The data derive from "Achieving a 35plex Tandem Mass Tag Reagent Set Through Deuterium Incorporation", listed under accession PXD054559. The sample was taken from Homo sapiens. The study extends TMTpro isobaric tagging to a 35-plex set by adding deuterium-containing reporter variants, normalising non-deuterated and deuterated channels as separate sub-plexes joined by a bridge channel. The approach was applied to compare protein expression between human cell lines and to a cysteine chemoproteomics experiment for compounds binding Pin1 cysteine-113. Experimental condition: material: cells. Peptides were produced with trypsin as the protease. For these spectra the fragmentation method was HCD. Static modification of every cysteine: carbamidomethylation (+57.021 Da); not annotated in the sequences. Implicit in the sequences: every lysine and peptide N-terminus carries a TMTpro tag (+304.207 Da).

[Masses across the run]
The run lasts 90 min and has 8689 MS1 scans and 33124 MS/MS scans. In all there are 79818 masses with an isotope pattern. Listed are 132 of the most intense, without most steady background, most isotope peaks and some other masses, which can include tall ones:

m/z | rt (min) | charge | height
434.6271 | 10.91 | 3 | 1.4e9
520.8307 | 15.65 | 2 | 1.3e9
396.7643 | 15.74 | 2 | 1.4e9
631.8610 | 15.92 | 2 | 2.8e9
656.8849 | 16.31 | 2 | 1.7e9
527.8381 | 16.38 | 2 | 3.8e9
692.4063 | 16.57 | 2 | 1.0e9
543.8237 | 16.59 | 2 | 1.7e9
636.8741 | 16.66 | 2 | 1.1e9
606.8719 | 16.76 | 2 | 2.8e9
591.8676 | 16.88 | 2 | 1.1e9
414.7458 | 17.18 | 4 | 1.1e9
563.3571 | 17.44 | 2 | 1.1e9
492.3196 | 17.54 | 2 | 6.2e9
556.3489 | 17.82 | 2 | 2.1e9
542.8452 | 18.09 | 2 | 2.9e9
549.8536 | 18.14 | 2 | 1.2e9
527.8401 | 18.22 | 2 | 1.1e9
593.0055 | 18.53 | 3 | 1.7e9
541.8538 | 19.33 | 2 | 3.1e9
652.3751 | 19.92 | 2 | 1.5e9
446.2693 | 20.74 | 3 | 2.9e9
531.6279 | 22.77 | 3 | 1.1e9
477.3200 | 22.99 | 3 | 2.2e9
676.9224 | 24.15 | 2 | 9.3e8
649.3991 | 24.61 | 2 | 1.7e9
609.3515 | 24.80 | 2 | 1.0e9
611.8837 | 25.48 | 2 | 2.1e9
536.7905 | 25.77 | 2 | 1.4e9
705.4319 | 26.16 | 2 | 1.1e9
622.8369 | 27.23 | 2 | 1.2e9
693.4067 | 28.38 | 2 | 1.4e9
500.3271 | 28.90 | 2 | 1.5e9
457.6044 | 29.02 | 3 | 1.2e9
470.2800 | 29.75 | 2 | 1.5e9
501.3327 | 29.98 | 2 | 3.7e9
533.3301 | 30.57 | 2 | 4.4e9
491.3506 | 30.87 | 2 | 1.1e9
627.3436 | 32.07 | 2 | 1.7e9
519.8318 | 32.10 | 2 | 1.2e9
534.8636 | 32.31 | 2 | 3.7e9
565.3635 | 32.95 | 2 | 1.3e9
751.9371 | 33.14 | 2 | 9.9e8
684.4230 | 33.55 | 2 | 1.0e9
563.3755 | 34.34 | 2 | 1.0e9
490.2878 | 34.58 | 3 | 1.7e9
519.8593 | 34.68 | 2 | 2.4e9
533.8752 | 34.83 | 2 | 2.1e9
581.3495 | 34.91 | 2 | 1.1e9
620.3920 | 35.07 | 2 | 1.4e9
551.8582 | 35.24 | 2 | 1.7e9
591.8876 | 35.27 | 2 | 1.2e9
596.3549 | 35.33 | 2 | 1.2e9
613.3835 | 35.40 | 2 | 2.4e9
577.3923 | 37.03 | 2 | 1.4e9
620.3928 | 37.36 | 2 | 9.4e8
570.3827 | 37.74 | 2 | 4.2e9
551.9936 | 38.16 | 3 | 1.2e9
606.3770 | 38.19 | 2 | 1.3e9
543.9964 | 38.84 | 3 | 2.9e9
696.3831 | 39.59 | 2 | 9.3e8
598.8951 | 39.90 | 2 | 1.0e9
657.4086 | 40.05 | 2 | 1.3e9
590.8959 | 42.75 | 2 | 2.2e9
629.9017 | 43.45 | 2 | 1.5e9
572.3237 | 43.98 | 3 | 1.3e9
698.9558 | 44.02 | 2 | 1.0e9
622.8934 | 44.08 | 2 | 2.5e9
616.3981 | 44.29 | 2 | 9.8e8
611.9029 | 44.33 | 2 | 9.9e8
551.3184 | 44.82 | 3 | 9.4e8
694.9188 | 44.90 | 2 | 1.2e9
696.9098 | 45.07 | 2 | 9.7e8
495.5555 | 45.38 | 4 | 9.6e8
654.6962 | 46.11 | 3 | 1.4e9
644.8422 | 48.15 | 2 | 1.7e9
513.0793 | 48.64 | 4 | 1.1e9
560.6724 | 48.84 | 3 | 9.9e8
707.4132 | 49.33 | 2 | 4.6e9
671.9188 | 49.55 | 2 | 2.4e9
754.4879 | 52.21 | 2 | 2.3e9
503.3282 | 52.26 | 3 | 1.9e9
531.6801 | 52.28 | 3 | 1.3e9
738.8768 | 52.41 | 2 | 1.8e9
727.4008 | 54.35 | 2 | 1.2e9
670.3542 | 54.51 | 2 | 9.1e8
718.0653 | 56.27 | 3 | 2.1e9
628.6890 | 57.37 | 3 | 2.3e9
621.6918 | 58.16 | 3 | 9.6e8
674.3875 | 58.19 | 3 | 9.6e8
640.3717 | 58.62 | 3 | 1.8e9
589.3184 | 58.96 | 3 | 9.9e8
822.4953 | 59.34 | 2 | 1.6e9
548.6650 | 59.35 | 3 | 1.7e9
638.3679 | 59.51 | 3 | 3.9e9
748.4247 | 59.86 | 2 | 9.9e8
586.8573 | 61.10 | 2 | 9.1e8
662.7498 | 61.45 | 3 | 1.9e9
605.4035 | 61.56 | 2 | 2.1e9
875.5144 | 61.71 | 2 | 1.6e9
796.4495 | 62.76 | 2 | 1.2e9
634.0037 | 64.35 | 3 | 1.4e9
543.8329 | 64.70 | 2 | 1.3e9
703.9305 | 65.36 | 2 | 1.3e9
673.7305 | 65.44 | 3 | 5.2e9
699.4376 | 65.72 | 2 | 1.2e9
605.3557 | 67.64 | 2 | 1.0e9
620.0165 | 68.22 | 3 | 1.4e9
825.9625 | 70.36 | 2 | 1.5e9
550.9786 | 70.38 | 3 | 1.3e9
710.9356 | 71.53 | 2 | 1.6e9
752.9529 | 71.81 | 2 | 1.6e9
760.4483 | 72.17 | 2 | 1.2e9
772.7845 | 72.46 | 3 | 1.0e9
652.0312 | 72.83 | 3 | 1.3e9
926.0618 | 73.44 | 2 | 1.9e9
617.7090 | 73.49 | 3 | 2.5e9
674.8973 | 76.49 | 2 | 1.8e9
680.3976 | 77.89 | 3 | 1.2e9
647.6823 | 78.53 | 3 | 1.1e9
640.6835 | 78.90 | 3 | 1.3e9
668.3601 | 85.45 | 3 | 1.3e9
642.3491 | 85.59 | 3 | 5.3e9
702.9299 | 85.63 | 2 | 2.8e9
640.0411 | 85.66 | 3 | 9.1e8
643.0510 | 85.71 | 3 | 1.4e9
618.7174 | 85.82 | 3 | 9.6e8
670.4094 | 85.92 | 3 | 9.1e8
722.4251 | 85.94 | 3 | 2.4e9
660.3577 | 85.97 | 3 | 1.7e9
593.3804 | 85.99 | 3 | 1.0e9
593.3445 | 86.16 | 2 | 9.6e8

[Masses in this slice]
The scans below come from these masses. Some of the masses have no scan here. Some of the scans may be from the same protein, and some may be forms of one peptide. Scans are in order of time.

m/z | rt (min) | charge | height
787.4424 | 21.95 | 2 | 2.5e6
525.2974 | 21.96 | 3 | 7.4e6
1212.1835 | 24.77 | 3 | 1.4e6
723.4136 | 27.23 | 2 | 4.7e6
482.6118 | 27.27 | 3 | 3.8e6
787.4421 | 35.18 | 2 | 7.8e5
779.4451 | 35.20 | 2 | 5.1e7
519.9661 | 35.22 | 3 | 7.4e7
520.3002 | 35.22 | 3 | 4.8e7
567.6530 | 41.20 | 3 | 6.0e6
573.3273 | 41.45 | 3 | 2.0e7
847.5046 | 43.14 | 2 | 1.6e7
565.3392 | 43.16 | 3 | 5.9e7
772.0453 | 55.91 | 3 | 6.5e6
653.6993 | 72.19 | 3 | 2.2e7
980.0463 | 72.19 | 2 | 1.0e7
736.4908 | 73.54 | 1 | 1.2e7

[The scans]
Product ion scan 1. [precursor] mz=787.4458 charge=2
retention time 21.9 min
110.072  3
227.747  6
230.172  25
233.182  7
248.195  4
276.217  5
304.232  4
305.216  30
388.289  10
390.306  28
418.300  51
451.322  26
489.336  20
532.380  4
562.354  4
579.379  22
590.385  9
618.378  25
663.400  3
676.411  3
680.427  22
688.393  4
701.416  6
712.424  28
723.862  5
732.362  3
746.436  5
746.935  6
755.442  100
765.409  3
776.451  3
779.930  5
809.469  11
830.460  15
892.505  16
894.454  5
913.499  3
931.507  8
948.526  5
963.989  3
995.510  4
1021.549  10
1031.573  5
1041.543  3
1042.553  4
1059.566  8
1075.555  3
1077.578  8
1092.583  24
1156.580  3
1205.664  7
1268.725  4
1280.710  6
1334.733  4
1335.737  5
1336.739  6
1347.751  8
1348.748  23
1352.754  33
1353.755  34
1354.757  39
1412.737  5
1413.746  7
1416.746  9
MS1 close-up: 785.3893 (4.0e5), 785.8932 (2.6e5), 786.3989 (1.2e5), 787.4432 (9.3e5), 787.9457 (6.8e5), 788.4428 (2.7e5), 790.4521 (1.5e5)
Peak annotations:
451.322  y1 +K
579.379  y2 +Q
680.427  y3 +T
809.469  y4 +E
1156.580  y7 +AEM(ox)
418.300  b1 +I
489.336  b2 +A
618.378  b3 +E
765.409  b4 +M(ox)
894.454  b5 +E
995.510  b6 +T
562.354  y2-NH3
663.400  y3-NH3
892.505  y5-CH4SO
1021.549  y6-CH4SO
1092.583  y7-CH4SO
701.416  b4-CH4SO
830.460  b5-CH4SO
931.507  b6-CH4SO
1059.566  b7-CH4SO
390.306  a1
590.385  a3
755.442  precursor-CH4SO++
305.216  cleaved tag
Suggested sequence: IAEM(ox)ETQK
How sure: confident, 99%
Source protein: Structural maintenance of chromosomes protein 4 (SMC4, Q9NTJ3)

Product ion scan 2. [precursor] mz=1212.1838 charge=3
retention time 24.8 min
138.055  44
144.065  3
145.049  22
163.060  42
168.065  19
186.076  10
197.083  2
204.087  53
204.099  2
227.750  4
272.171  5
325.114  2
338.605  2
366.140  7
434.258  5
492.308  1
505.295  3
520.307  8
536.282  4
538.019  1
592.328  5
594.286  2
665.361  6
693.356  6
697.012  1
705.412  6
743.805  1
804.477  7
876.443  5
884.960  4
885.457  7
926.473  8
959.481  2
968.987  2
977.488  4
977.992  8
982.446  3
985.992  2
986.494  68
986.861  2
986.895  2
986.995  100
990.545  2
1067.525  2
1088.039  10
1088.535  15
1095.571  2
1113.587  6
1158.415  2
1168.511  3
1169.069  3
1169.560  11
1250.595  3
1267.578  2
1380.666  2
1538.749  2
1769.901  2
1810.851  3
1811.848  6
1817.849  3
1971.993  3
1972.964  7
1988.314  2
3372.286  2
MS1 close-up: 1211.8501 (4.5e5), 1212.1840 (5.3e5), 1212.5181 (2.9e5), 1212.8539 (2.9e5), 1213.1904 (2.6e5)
Peak annotations:
272.171  y2 +PR
536.282  y4 +TY
434.258  b1 +E
505.295  b2 +A
592.328  b3 +S
705.412  b4 +I
804.477  b5 +V
990.545  b7 +GE
138.055  HexNAc fragment
144.065  HexNAc fragment
168.065  HexNAc-2H2O
186.076  HexNAc-H2O
204.087  HexNAc
366.140  HexHexNAc
884.960  Y0++
986.494  Y1++
1088.039  Y2++
1169.069  Y3++
1971.993  Y1
885.457  Y0++ 13C
986.995  Y1++ 13C
1088.535  Y2++ 13C
1169.560  Y3++ 13C
Suggested sequence: EASIVGEN(HexNAc2Hex9)ETYPR isolated at M+1
How sure: probable, 90%
Source protein: Protein sel-1 homolog 1 (SEL1L, Q9UBV2)

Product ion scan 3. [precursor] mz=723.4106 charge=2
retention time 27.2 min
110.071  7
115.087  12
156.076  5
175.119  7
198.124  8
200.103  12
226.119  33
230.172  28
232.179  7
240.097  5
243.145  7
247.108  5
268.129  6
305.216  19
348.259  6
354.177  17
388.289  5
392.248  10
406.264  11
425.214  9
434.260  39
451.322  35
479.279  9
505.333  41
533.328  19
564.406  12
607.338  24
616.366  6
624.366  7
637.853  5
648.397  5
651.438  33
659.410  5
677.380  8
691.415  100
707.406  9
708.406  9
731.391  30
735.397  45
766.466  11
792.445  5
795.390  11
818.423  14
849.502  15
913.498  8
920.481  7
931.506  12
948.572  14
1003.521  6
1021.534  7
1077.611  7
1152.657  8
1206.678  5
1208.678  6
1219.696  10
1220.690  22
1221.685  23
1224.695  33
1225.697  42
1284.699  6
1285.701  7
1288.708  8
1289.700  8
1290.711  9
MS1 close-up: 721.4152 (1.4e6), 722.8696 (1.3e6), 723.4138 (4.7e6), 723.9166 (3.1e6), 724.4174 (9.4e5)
Peak annotations:
451.322  y1 +K
564.406  y2 +L
651.438  y3 +S
766.466  y4 +D
913.498  y5 +M(ox)
434.260  b1 +E
533.328  b2 +V
795.390  b4 +M(ox)D
849.502  y5-CH4SO
948.572  y6-CH4SO
616.366  b3-CH4SO
731.391  b4-CH4SO
818.423  b5-CH4SO
931.506  b6-CH4SO
406.264  a1
505.333  a2
691.415  precursor-CH4SO++
305.216  cleaved tag
Suggested sequence: EVM(ox)DSLK
How sure: confident, 99%
Source protein: Structural maintenance of chromosomes protein 4 (SMC4, Q9NTJ3)

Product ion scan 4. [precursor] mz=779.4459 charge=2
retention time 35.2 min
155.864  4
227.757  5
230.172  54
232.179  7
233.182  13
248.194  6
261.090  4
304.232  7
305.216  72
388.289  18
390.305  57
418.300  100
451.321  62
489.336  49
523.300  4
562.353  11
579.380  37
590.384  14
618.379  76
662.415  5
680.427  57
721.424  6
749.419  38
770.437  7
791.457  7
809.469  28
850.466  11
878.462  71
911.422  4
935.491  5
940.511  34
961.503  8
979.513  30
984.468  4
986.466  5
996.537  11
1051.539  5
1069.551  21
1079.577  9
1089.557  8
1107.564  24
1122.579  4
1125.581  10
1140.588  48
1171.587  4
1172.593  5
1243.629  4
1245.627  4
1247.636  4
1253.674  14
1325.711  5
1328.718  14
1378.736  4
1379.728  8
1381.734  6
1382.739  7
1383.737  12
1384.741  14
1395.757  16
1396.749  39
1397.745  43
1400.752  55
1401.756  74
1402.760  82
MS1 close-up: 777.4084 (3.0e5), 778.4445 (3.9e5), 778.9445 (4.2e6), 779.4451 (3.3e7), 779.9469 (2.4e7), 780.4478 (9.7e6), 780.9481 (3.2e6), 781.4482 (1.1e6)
Relative to scan 1, the neutral mass is about 16.00 Da lighter. Recurring here: that scan's b1, b2, b3, y1, y2, y3 and y4. Moved by the same mass: scan 1's b4 to 749.419, b5 to 878.462, b6 to 979.513, y7 to 1140.588.
Peak annotations:
451.321  y1 +K
579.380  y2 +Q
680.427  y3 +T
809.469  y4 +E
940.511  y5 +M
1069.551  y6 +E
1140.588  y7 +A
418.300  b1 +I
489.336  b2 +A
618.379  b3 +E
749.419  b4 +M
878.462  b5 +E
979.513  b6 +T
1107.564  b7 +Q
562.353  y2-NH3
662.415  y3-H2O
791.457  y4-H2O
1051.539  y6-H2O
1122.579  y7-H2O
961.503  b6-H2O
1089.557  b7-H2O
390.305  a1
590.384  a3
721.424  a4
850.466  a5
1079.577  a7
770.437  precursor-H2O++
261.090  internal EM
305.216  cleaved tag
Suggested sequence: IAEMETQK
How sure: confident, 99%
Source protein: Structural maintenance of chromosomes protein 4 (SMC4, Q9NTJ3)

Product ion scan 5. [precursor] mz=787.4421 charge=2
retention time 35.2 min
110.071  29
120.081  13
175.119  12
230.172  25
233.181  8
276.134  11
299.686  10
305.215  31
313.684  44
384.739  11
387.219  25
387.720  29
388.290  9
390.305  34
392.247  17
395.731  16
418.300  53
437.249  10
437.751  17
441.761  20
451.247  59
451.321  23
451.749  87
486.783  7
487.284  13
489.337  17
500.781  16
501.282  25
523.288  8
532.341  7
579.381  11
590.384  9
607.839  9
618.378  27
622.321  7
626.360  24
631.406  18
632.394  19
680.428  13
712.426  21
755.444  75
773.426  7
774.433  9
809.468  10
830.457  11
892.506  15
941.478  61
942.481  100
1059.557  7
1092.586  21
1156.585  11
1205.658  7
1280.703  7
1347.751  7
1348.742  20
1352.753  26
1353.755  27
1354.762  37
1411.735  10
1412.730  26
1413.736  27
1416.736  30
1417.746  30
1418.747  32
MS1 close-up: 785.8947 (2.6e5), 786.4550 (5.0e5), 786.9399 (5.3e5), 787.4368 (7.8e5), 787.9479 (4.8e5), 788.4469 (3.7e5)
Same precursor as scan 1, but 13 min later. Recurring here: scan 1's b1, b2, b3, y1, y2, y3, y4 and y7.
Peak annotations:
451.321  y1 +K
579.381  y2 +Q
680.428  y3 +T
809.468  y4 +E
1156.585  y7 +AEM(ox)
418.300  b1 +I
489.337  b2 +A
618.378  b3 +E
892.506  y5-CH4SO
1092.586  y7-CH4SO
830.457  b5-CH4SO
390.305  a1
590.384  a3
755.444  precursor-CH4SO++
305.215  cleaved tag
Suggested sequence: IAEM(ox)ETQK
How sure: probable, 90%
Source protein: Structural maintenance of chromosomes protein 4 (SMC4, Q9NTJ3)

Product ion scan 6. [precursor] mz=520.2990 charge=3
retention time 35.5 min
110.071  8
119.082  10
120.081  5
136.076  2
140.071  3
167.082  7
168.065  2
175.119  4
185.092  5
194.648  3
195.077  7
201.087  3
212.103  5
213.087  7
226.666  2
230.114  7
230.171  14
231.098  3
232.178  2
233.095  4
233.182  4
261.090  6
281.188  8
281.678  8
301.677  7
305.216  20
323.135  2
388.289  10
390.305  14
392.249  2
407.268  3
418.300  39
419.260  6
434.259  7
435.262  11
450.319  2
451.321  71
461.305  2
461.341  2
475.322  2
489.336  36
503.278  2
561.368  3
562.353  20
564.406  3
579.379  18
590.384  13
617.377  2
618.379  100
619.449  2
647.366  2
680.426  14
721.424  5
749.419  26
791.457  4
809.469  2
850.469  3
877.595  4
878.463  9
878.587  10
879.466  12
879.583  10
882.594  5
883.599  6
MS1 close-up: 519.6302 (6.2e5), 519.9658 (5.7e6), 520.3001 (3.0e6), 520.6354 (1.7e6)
Peak annotations:
451.321  y1 +K
579.379  y2 +Q
680.426  y3 +T
809.469  y4 +E
418.300  b1 +I
489.336  b2 +A
618.379  b3 +E
749.419  b4 +M
878.463  b5 +E
561.368  y2-H2O
562.353  y2-NH3
281.678  y2-NH3++
791.457  y4-H2O
390.305  a1
461.341  a2
590.384  a3
721.424  a4
850.469  a5
201.087  internal AE
212.103  internal TQ-H2O
213.087  internal ET-H2O
230.114  internal TQ
231.098  internal ET
233.095  internal EM-CO
261.090  internal EM
305.216  cleaved tag
879.466  b5 13C
Suggested sequence: IAEMETQK isolated at M+1
How sure: confident, 99%
Source protein: Structural maintenance of chromosomes protein 4 (SMC4, Q9NTJ3)

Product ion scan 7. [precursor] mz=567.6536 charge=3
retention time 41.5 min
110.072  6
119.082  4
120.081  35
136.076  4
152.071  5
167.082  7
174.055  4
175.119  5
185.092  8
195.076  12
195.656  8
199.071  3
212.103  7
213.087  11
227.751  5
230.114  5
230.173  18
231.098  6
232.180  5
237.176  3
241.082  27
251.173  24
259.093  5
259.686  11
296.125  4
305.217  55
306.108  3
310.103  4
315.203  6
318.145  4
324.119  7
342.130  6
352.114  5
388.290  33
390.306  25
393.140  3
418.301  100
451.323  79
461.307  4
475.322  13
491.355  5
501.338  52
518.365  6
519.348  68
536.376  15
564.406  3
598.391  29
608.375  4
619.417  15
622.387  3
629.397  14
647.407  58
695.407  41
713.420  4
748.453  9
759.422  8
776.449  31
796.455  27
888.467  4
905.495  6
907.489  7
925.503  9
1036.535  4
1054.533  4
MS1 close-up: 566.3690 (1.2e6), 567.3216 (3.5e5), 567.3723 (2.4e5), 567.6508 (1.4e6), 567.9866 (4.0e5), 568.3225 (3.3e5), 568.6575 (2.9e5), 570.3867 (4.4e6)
Peak annotations:
451.323  y1 +K
598.391  y2 +F
695.407  y3 +N(-nh3)
796.455  y4 +T
925.503  y5 +E
1054.533  y6 +E
418.301  b1 +L
519.348  b2 +T
647.407  b3 +Q
776.449  b4 +E
905.495  b5 +E
907.489  y5-H2O
1036.535  y6-H2O
501.338  b2-H2O
629.397  b3-H2O
759.422  b4-NH3
888.467  b5-NH3
390.306  a1
491.355  a2
619.417  a3
748.453  a4
199.071  internal TN(-nh3)
212.103  internal TQ-H2O
213.087  internal ET-H2O
230.114  internal TQ
231.098  internal ET
241.082  internal EE-H2O
259.093  internal EE
120.081  imm F
305.217  cleaved tag
Suggested sequence: LTQEETN(-nh3)FK
How sure: likely, 75%
Source protein: Structural maintenance of chromosomes protein 4 (SMC4, Q9NTJ3), if the peptide is right

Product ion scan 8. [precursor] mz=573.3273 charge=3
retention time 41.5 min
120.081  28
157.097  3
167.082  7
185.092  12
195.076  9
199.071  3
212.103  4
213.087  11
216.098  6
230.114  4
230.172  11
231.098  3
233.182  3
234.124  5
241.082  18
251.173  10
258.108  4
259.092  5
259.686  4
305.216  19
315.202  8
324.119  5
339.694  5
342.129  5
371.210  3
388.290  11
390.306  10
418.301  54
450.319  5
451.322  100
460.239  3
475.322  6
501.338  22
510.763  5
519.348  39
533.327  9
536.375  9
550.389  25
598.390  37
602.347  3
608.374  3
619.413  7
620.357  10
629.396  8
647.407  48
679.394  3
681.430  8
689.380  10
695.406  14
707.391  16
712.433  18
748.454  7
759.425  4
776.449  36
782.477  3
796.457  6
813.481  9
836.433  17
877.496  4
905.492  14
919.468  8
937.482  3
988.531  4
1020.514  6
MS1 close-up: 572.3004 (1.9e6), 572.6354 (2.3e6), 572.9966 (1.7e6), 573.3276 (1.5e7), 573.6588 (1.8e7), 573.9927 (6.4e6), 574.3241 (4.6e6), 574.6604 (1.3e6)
Peak annotations:
451.322  y1 +K
598.390  y2 +F
712.433  y3 +N
813.481  y4 +T
418.301  b1 +L
519.348  b2 +T
647.407  b3 +Q
776.449  b4 +E
905.492  b5 +E
695.406  y3-NH3
796.457  y4-NH3
501.338  b2-H2O
629.396  b3-H2O
759.425  b4-NH3
988.531  b6-H2O
390.306  a1
619.413  a3
748.454  a4
877.496  a5
212.103  internal TQ-H2O
213.087  internal ET-H2O
216.098  internal TN
230.114  internal TQ
231.098  internal ET
241.082  internal EE-H2O
258.108  internal QE
259.092  internal EE
120.081  imm F
305.216  cleaved tag
Suggested sequence: LTQEETNFK
How sure: confident, 99%
Source protein: Structural maintenance of chromosomes protein 4 (SMC4, Q9NTJ3)
Probably mixed in: LDSSETTMVK (3+, m/z 573.65): b2 533.327, y2 550.389, b3 620.357, y3 681.430, b4 707.391, y4 782.477, b5 836.433, b6 937.482

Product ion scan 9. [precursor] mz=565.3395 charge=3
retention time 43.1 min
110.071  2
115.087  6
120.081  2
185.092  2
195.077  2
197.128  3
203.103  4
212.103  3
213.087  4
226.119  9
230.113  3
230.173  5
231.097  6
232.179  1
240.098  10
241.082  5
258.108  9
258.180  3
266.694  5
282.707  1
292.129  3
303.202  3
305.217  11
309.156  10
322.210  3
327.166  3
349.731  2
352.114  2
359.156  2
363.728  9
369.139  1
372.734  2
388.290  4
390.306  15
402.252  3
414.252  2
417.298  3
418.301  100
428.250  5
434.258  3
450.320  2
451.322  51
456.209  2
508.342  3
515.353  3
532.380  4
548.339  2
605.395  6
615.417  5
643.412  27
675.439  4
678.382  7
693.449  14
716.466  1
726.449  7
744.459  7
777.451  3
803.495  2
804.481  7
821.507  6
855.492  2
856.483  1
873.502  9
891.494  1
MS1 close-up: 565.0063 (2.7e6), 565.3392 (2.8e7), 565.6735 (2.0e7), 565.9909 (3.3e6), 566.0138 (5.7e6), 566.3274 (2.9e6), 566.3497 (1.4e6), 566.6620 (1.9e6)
Peak annotations:
451.322  y1 +K
282.707  y2++ +L
693.449  y3 +E
821.507  y4 +Q
418.301  b1 +L
515.353  b2 +P
643.412  b3 +Q
744.459  b4 +T
873.502  b5 +E
675.439  y3-H2O
803.495  y4-H2O
804.481  y4-NH3
402.252  y4-H2O++
726.449  b4-H2O
855.492  b5-H2O
856.483  b5-NH3
390.306  a1
615.417  a3
716.466  a4
203.103  internal TE-CO
212.103  internal QT-H2O
213.087  internal TE-H2O
226.119  internal PQ
230.113  internal QT
231.097  internal TE
240.098  internal EQ-H2O
258.108  internal EQ
309.156  internal PQT-H2O
327.166  internal PQT
359.156  internal QTE
456.209  internal PQTE
305.217  cleaved tag
Suggested sequence: LPQTEQELK
How sure: confident, 99%
Source protein: Structural maintenance of chromosomes protein 4 (SMC4, Q9NTJ3)

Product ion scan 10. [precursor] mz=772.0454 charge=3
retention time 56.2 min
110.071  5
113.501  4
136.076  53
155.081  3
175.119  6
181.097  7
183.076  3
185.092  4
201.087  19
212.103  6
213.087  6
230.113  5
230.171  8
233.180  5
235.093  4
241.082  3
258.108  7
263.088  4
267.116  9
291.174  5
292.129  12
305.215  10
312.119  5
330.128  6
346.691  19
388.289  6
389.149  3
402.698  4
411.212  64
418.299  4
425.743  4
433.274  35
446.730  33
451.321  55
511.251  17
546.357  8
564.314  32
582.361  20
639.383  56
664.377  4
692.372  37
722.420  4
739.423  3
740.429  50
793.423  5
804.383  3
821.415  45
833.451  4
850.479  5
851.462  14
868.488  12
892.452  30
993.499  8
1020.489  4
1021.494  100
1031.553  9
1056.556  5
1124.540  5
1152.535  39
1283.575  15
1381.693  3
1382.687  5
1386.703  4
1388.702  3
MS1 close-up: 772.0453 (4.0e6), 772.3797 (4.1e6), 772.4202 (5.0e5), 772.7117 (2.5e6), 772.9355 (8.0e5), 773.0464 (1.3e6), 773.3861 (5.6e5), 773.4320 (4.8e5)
Peak annotations:
451.321  y1 +K
582.361  y2 +M
639.383  y3 +G
740.429  y4 +T
868.488  y5 +Q
1031.553  y6 +Y
433.274  b1 +Q
564.314  b2 +M
692.372  b3 +Q
821.415  b4 +E
892.452  b5 +A
1021.494  b6 +E
1152.535  b7 +M
1283.575  b8 +M
722.420  y4-H2O
850.479  y5-H2O
851.462  y5-NH3
425.743  y5-H2O++
804.383  b4-NH3
664.377  a3
793.423  a4
993.499  a6
1124.540  a7
183.076  internal EA-H2O
201.087  internal EA
212.103  internal QT-H2O
230.113  internal QT
235.093  internal MM-CO
258.108  internal QE
263.088  internal MM
292.129  internal YQ
312.119  internal EAE-H2O
330.128  internal EAE
389.149  internal MQE
136.076  imm Y
305.215  cleaved tag
Suggested sequence: QMQEAEMMYQTGMK
How sure: confident, 99%
Source protein: Protein sel-1 homolog 1 (SEL1L, Q9UBV2)

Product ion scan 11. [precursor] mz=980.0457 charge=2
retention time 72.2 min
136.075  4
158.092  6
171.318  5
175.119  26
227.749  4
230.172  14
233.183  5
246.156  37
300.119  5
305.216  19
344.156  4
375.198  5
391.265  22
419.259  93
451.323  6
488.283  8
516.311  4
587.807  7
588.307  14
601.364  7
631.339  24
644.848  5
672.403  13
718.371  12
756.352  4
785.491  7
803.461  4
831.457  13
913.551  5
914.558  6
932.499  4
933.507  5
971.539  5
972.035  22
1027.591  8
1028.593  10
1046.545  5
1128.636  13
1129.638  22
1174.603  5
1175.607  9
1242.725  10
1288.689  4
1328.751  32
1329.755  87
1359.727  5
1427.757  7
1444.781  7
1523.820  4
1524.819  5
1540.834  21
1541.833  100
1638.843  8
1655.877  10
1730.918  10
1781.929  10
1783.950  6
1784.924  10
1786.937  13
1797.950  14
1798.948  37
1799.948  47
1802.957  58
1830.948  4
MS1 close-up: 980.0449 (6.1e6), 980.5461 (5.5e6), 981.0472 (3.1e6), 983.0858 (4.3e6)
Peak annotations:
175.119  y1 +R
246.156  y2 +A
375.198  y3 +E
488.283  y4 +L
601.364  y5 +L
672.403  y6 +A
785.491  y7 +I
913.551  y8 +Q
1027.591  y9 +N
1128.636  y10 +T
1328.751  y12 +SI
1540.834  y14 +PD
419.259  b1 +N
516.311  b2 +P
631.339  b3 +D
718.371  b4 +S
831.457  b5 +I
932.499  b6 +T
1046.545  b7 +N
1174.603  b8 +Q
158.092  y1-NH3
1523.820  y14-NH3
391.265  a1
803.461  a5
971.539  precursor-NH3++
300.119  internal PDS
344.156  internal TNQ
305.216  cleaved tag
914.558  y8 13C
933.507  b6 13C
1028.593  y9 13C
1524.819  y14-NH3 13C
Suggested sequence: NPDSITNQIALLEAR
How sure: confident, 99%
Source protein: Structural maintenance of chromosomes protein 4 (SMC4, Q9NTJ3)

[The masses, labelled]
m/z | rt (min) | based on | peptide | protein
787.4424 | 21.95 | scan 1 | IAEM(ox)ETQK | SMC4
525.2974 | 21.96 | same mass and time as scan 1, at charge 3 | IAEM(ox)ETQK | SMC4
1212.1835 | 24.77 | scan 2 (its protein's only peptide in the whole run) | EASIVGEN(HexNAc2Hex9)ETYPR isolated at M+1 | SEL1L (rests on one peptide)
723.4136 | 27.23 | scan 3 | EVM(ox)DSLK | SMC4
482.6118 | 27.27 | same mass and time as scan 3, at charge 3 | EVM(ox)DSLK | SMC4
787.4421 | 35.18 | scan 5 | IAEM(ox)ETQK | SMC4
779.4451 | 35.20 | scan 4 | IAEMETQK | SMC4
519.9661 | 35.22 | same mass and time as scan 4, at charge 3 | IAEMETQK | SMC4
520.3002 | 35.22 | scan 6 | IAEMETQK isolated at M+1 | SMC4
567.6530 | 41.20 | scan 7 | LTQEETN(-nh3)FK (uncertain) | SMC4, if the peptide is right
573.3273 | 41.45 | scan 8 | LTQEETNFK | SMC4
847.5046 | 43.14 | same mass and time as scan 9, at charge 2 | LPQTEQELK | SMC4
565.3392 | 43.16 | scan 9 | LPQTEQELK | SMC4
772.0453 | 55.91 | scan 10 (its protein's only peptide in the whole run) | QMQEAEMMYQTGMK | SEL1L (rests on one peptide)
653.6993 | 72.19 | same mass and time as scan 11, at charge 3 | NPDSITNQIALLEAR | SMC4
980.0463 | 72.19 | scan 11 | NPDSITNQIALLEAR | SMC4
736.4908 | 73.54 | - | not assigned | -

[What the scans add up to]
- Scans 1, 3, 4, 5, 6, 8, 9 and 11: 5 peptides of Structural maintenance of chromosomes protein 4 (SMC4, Q9NTJ3). These scans cover residues 334-341, 462-468, 548-556, 565-573 and 1068-1082 of its 1288 residues. Scan 7 may belong here too.
- Scans 2 and 10: 2 peptides of Protein sel-1 homolog 1 (SEL1L, Q9UBV2). These scans cover residues 179-192 and 601-613 of its 794 residues.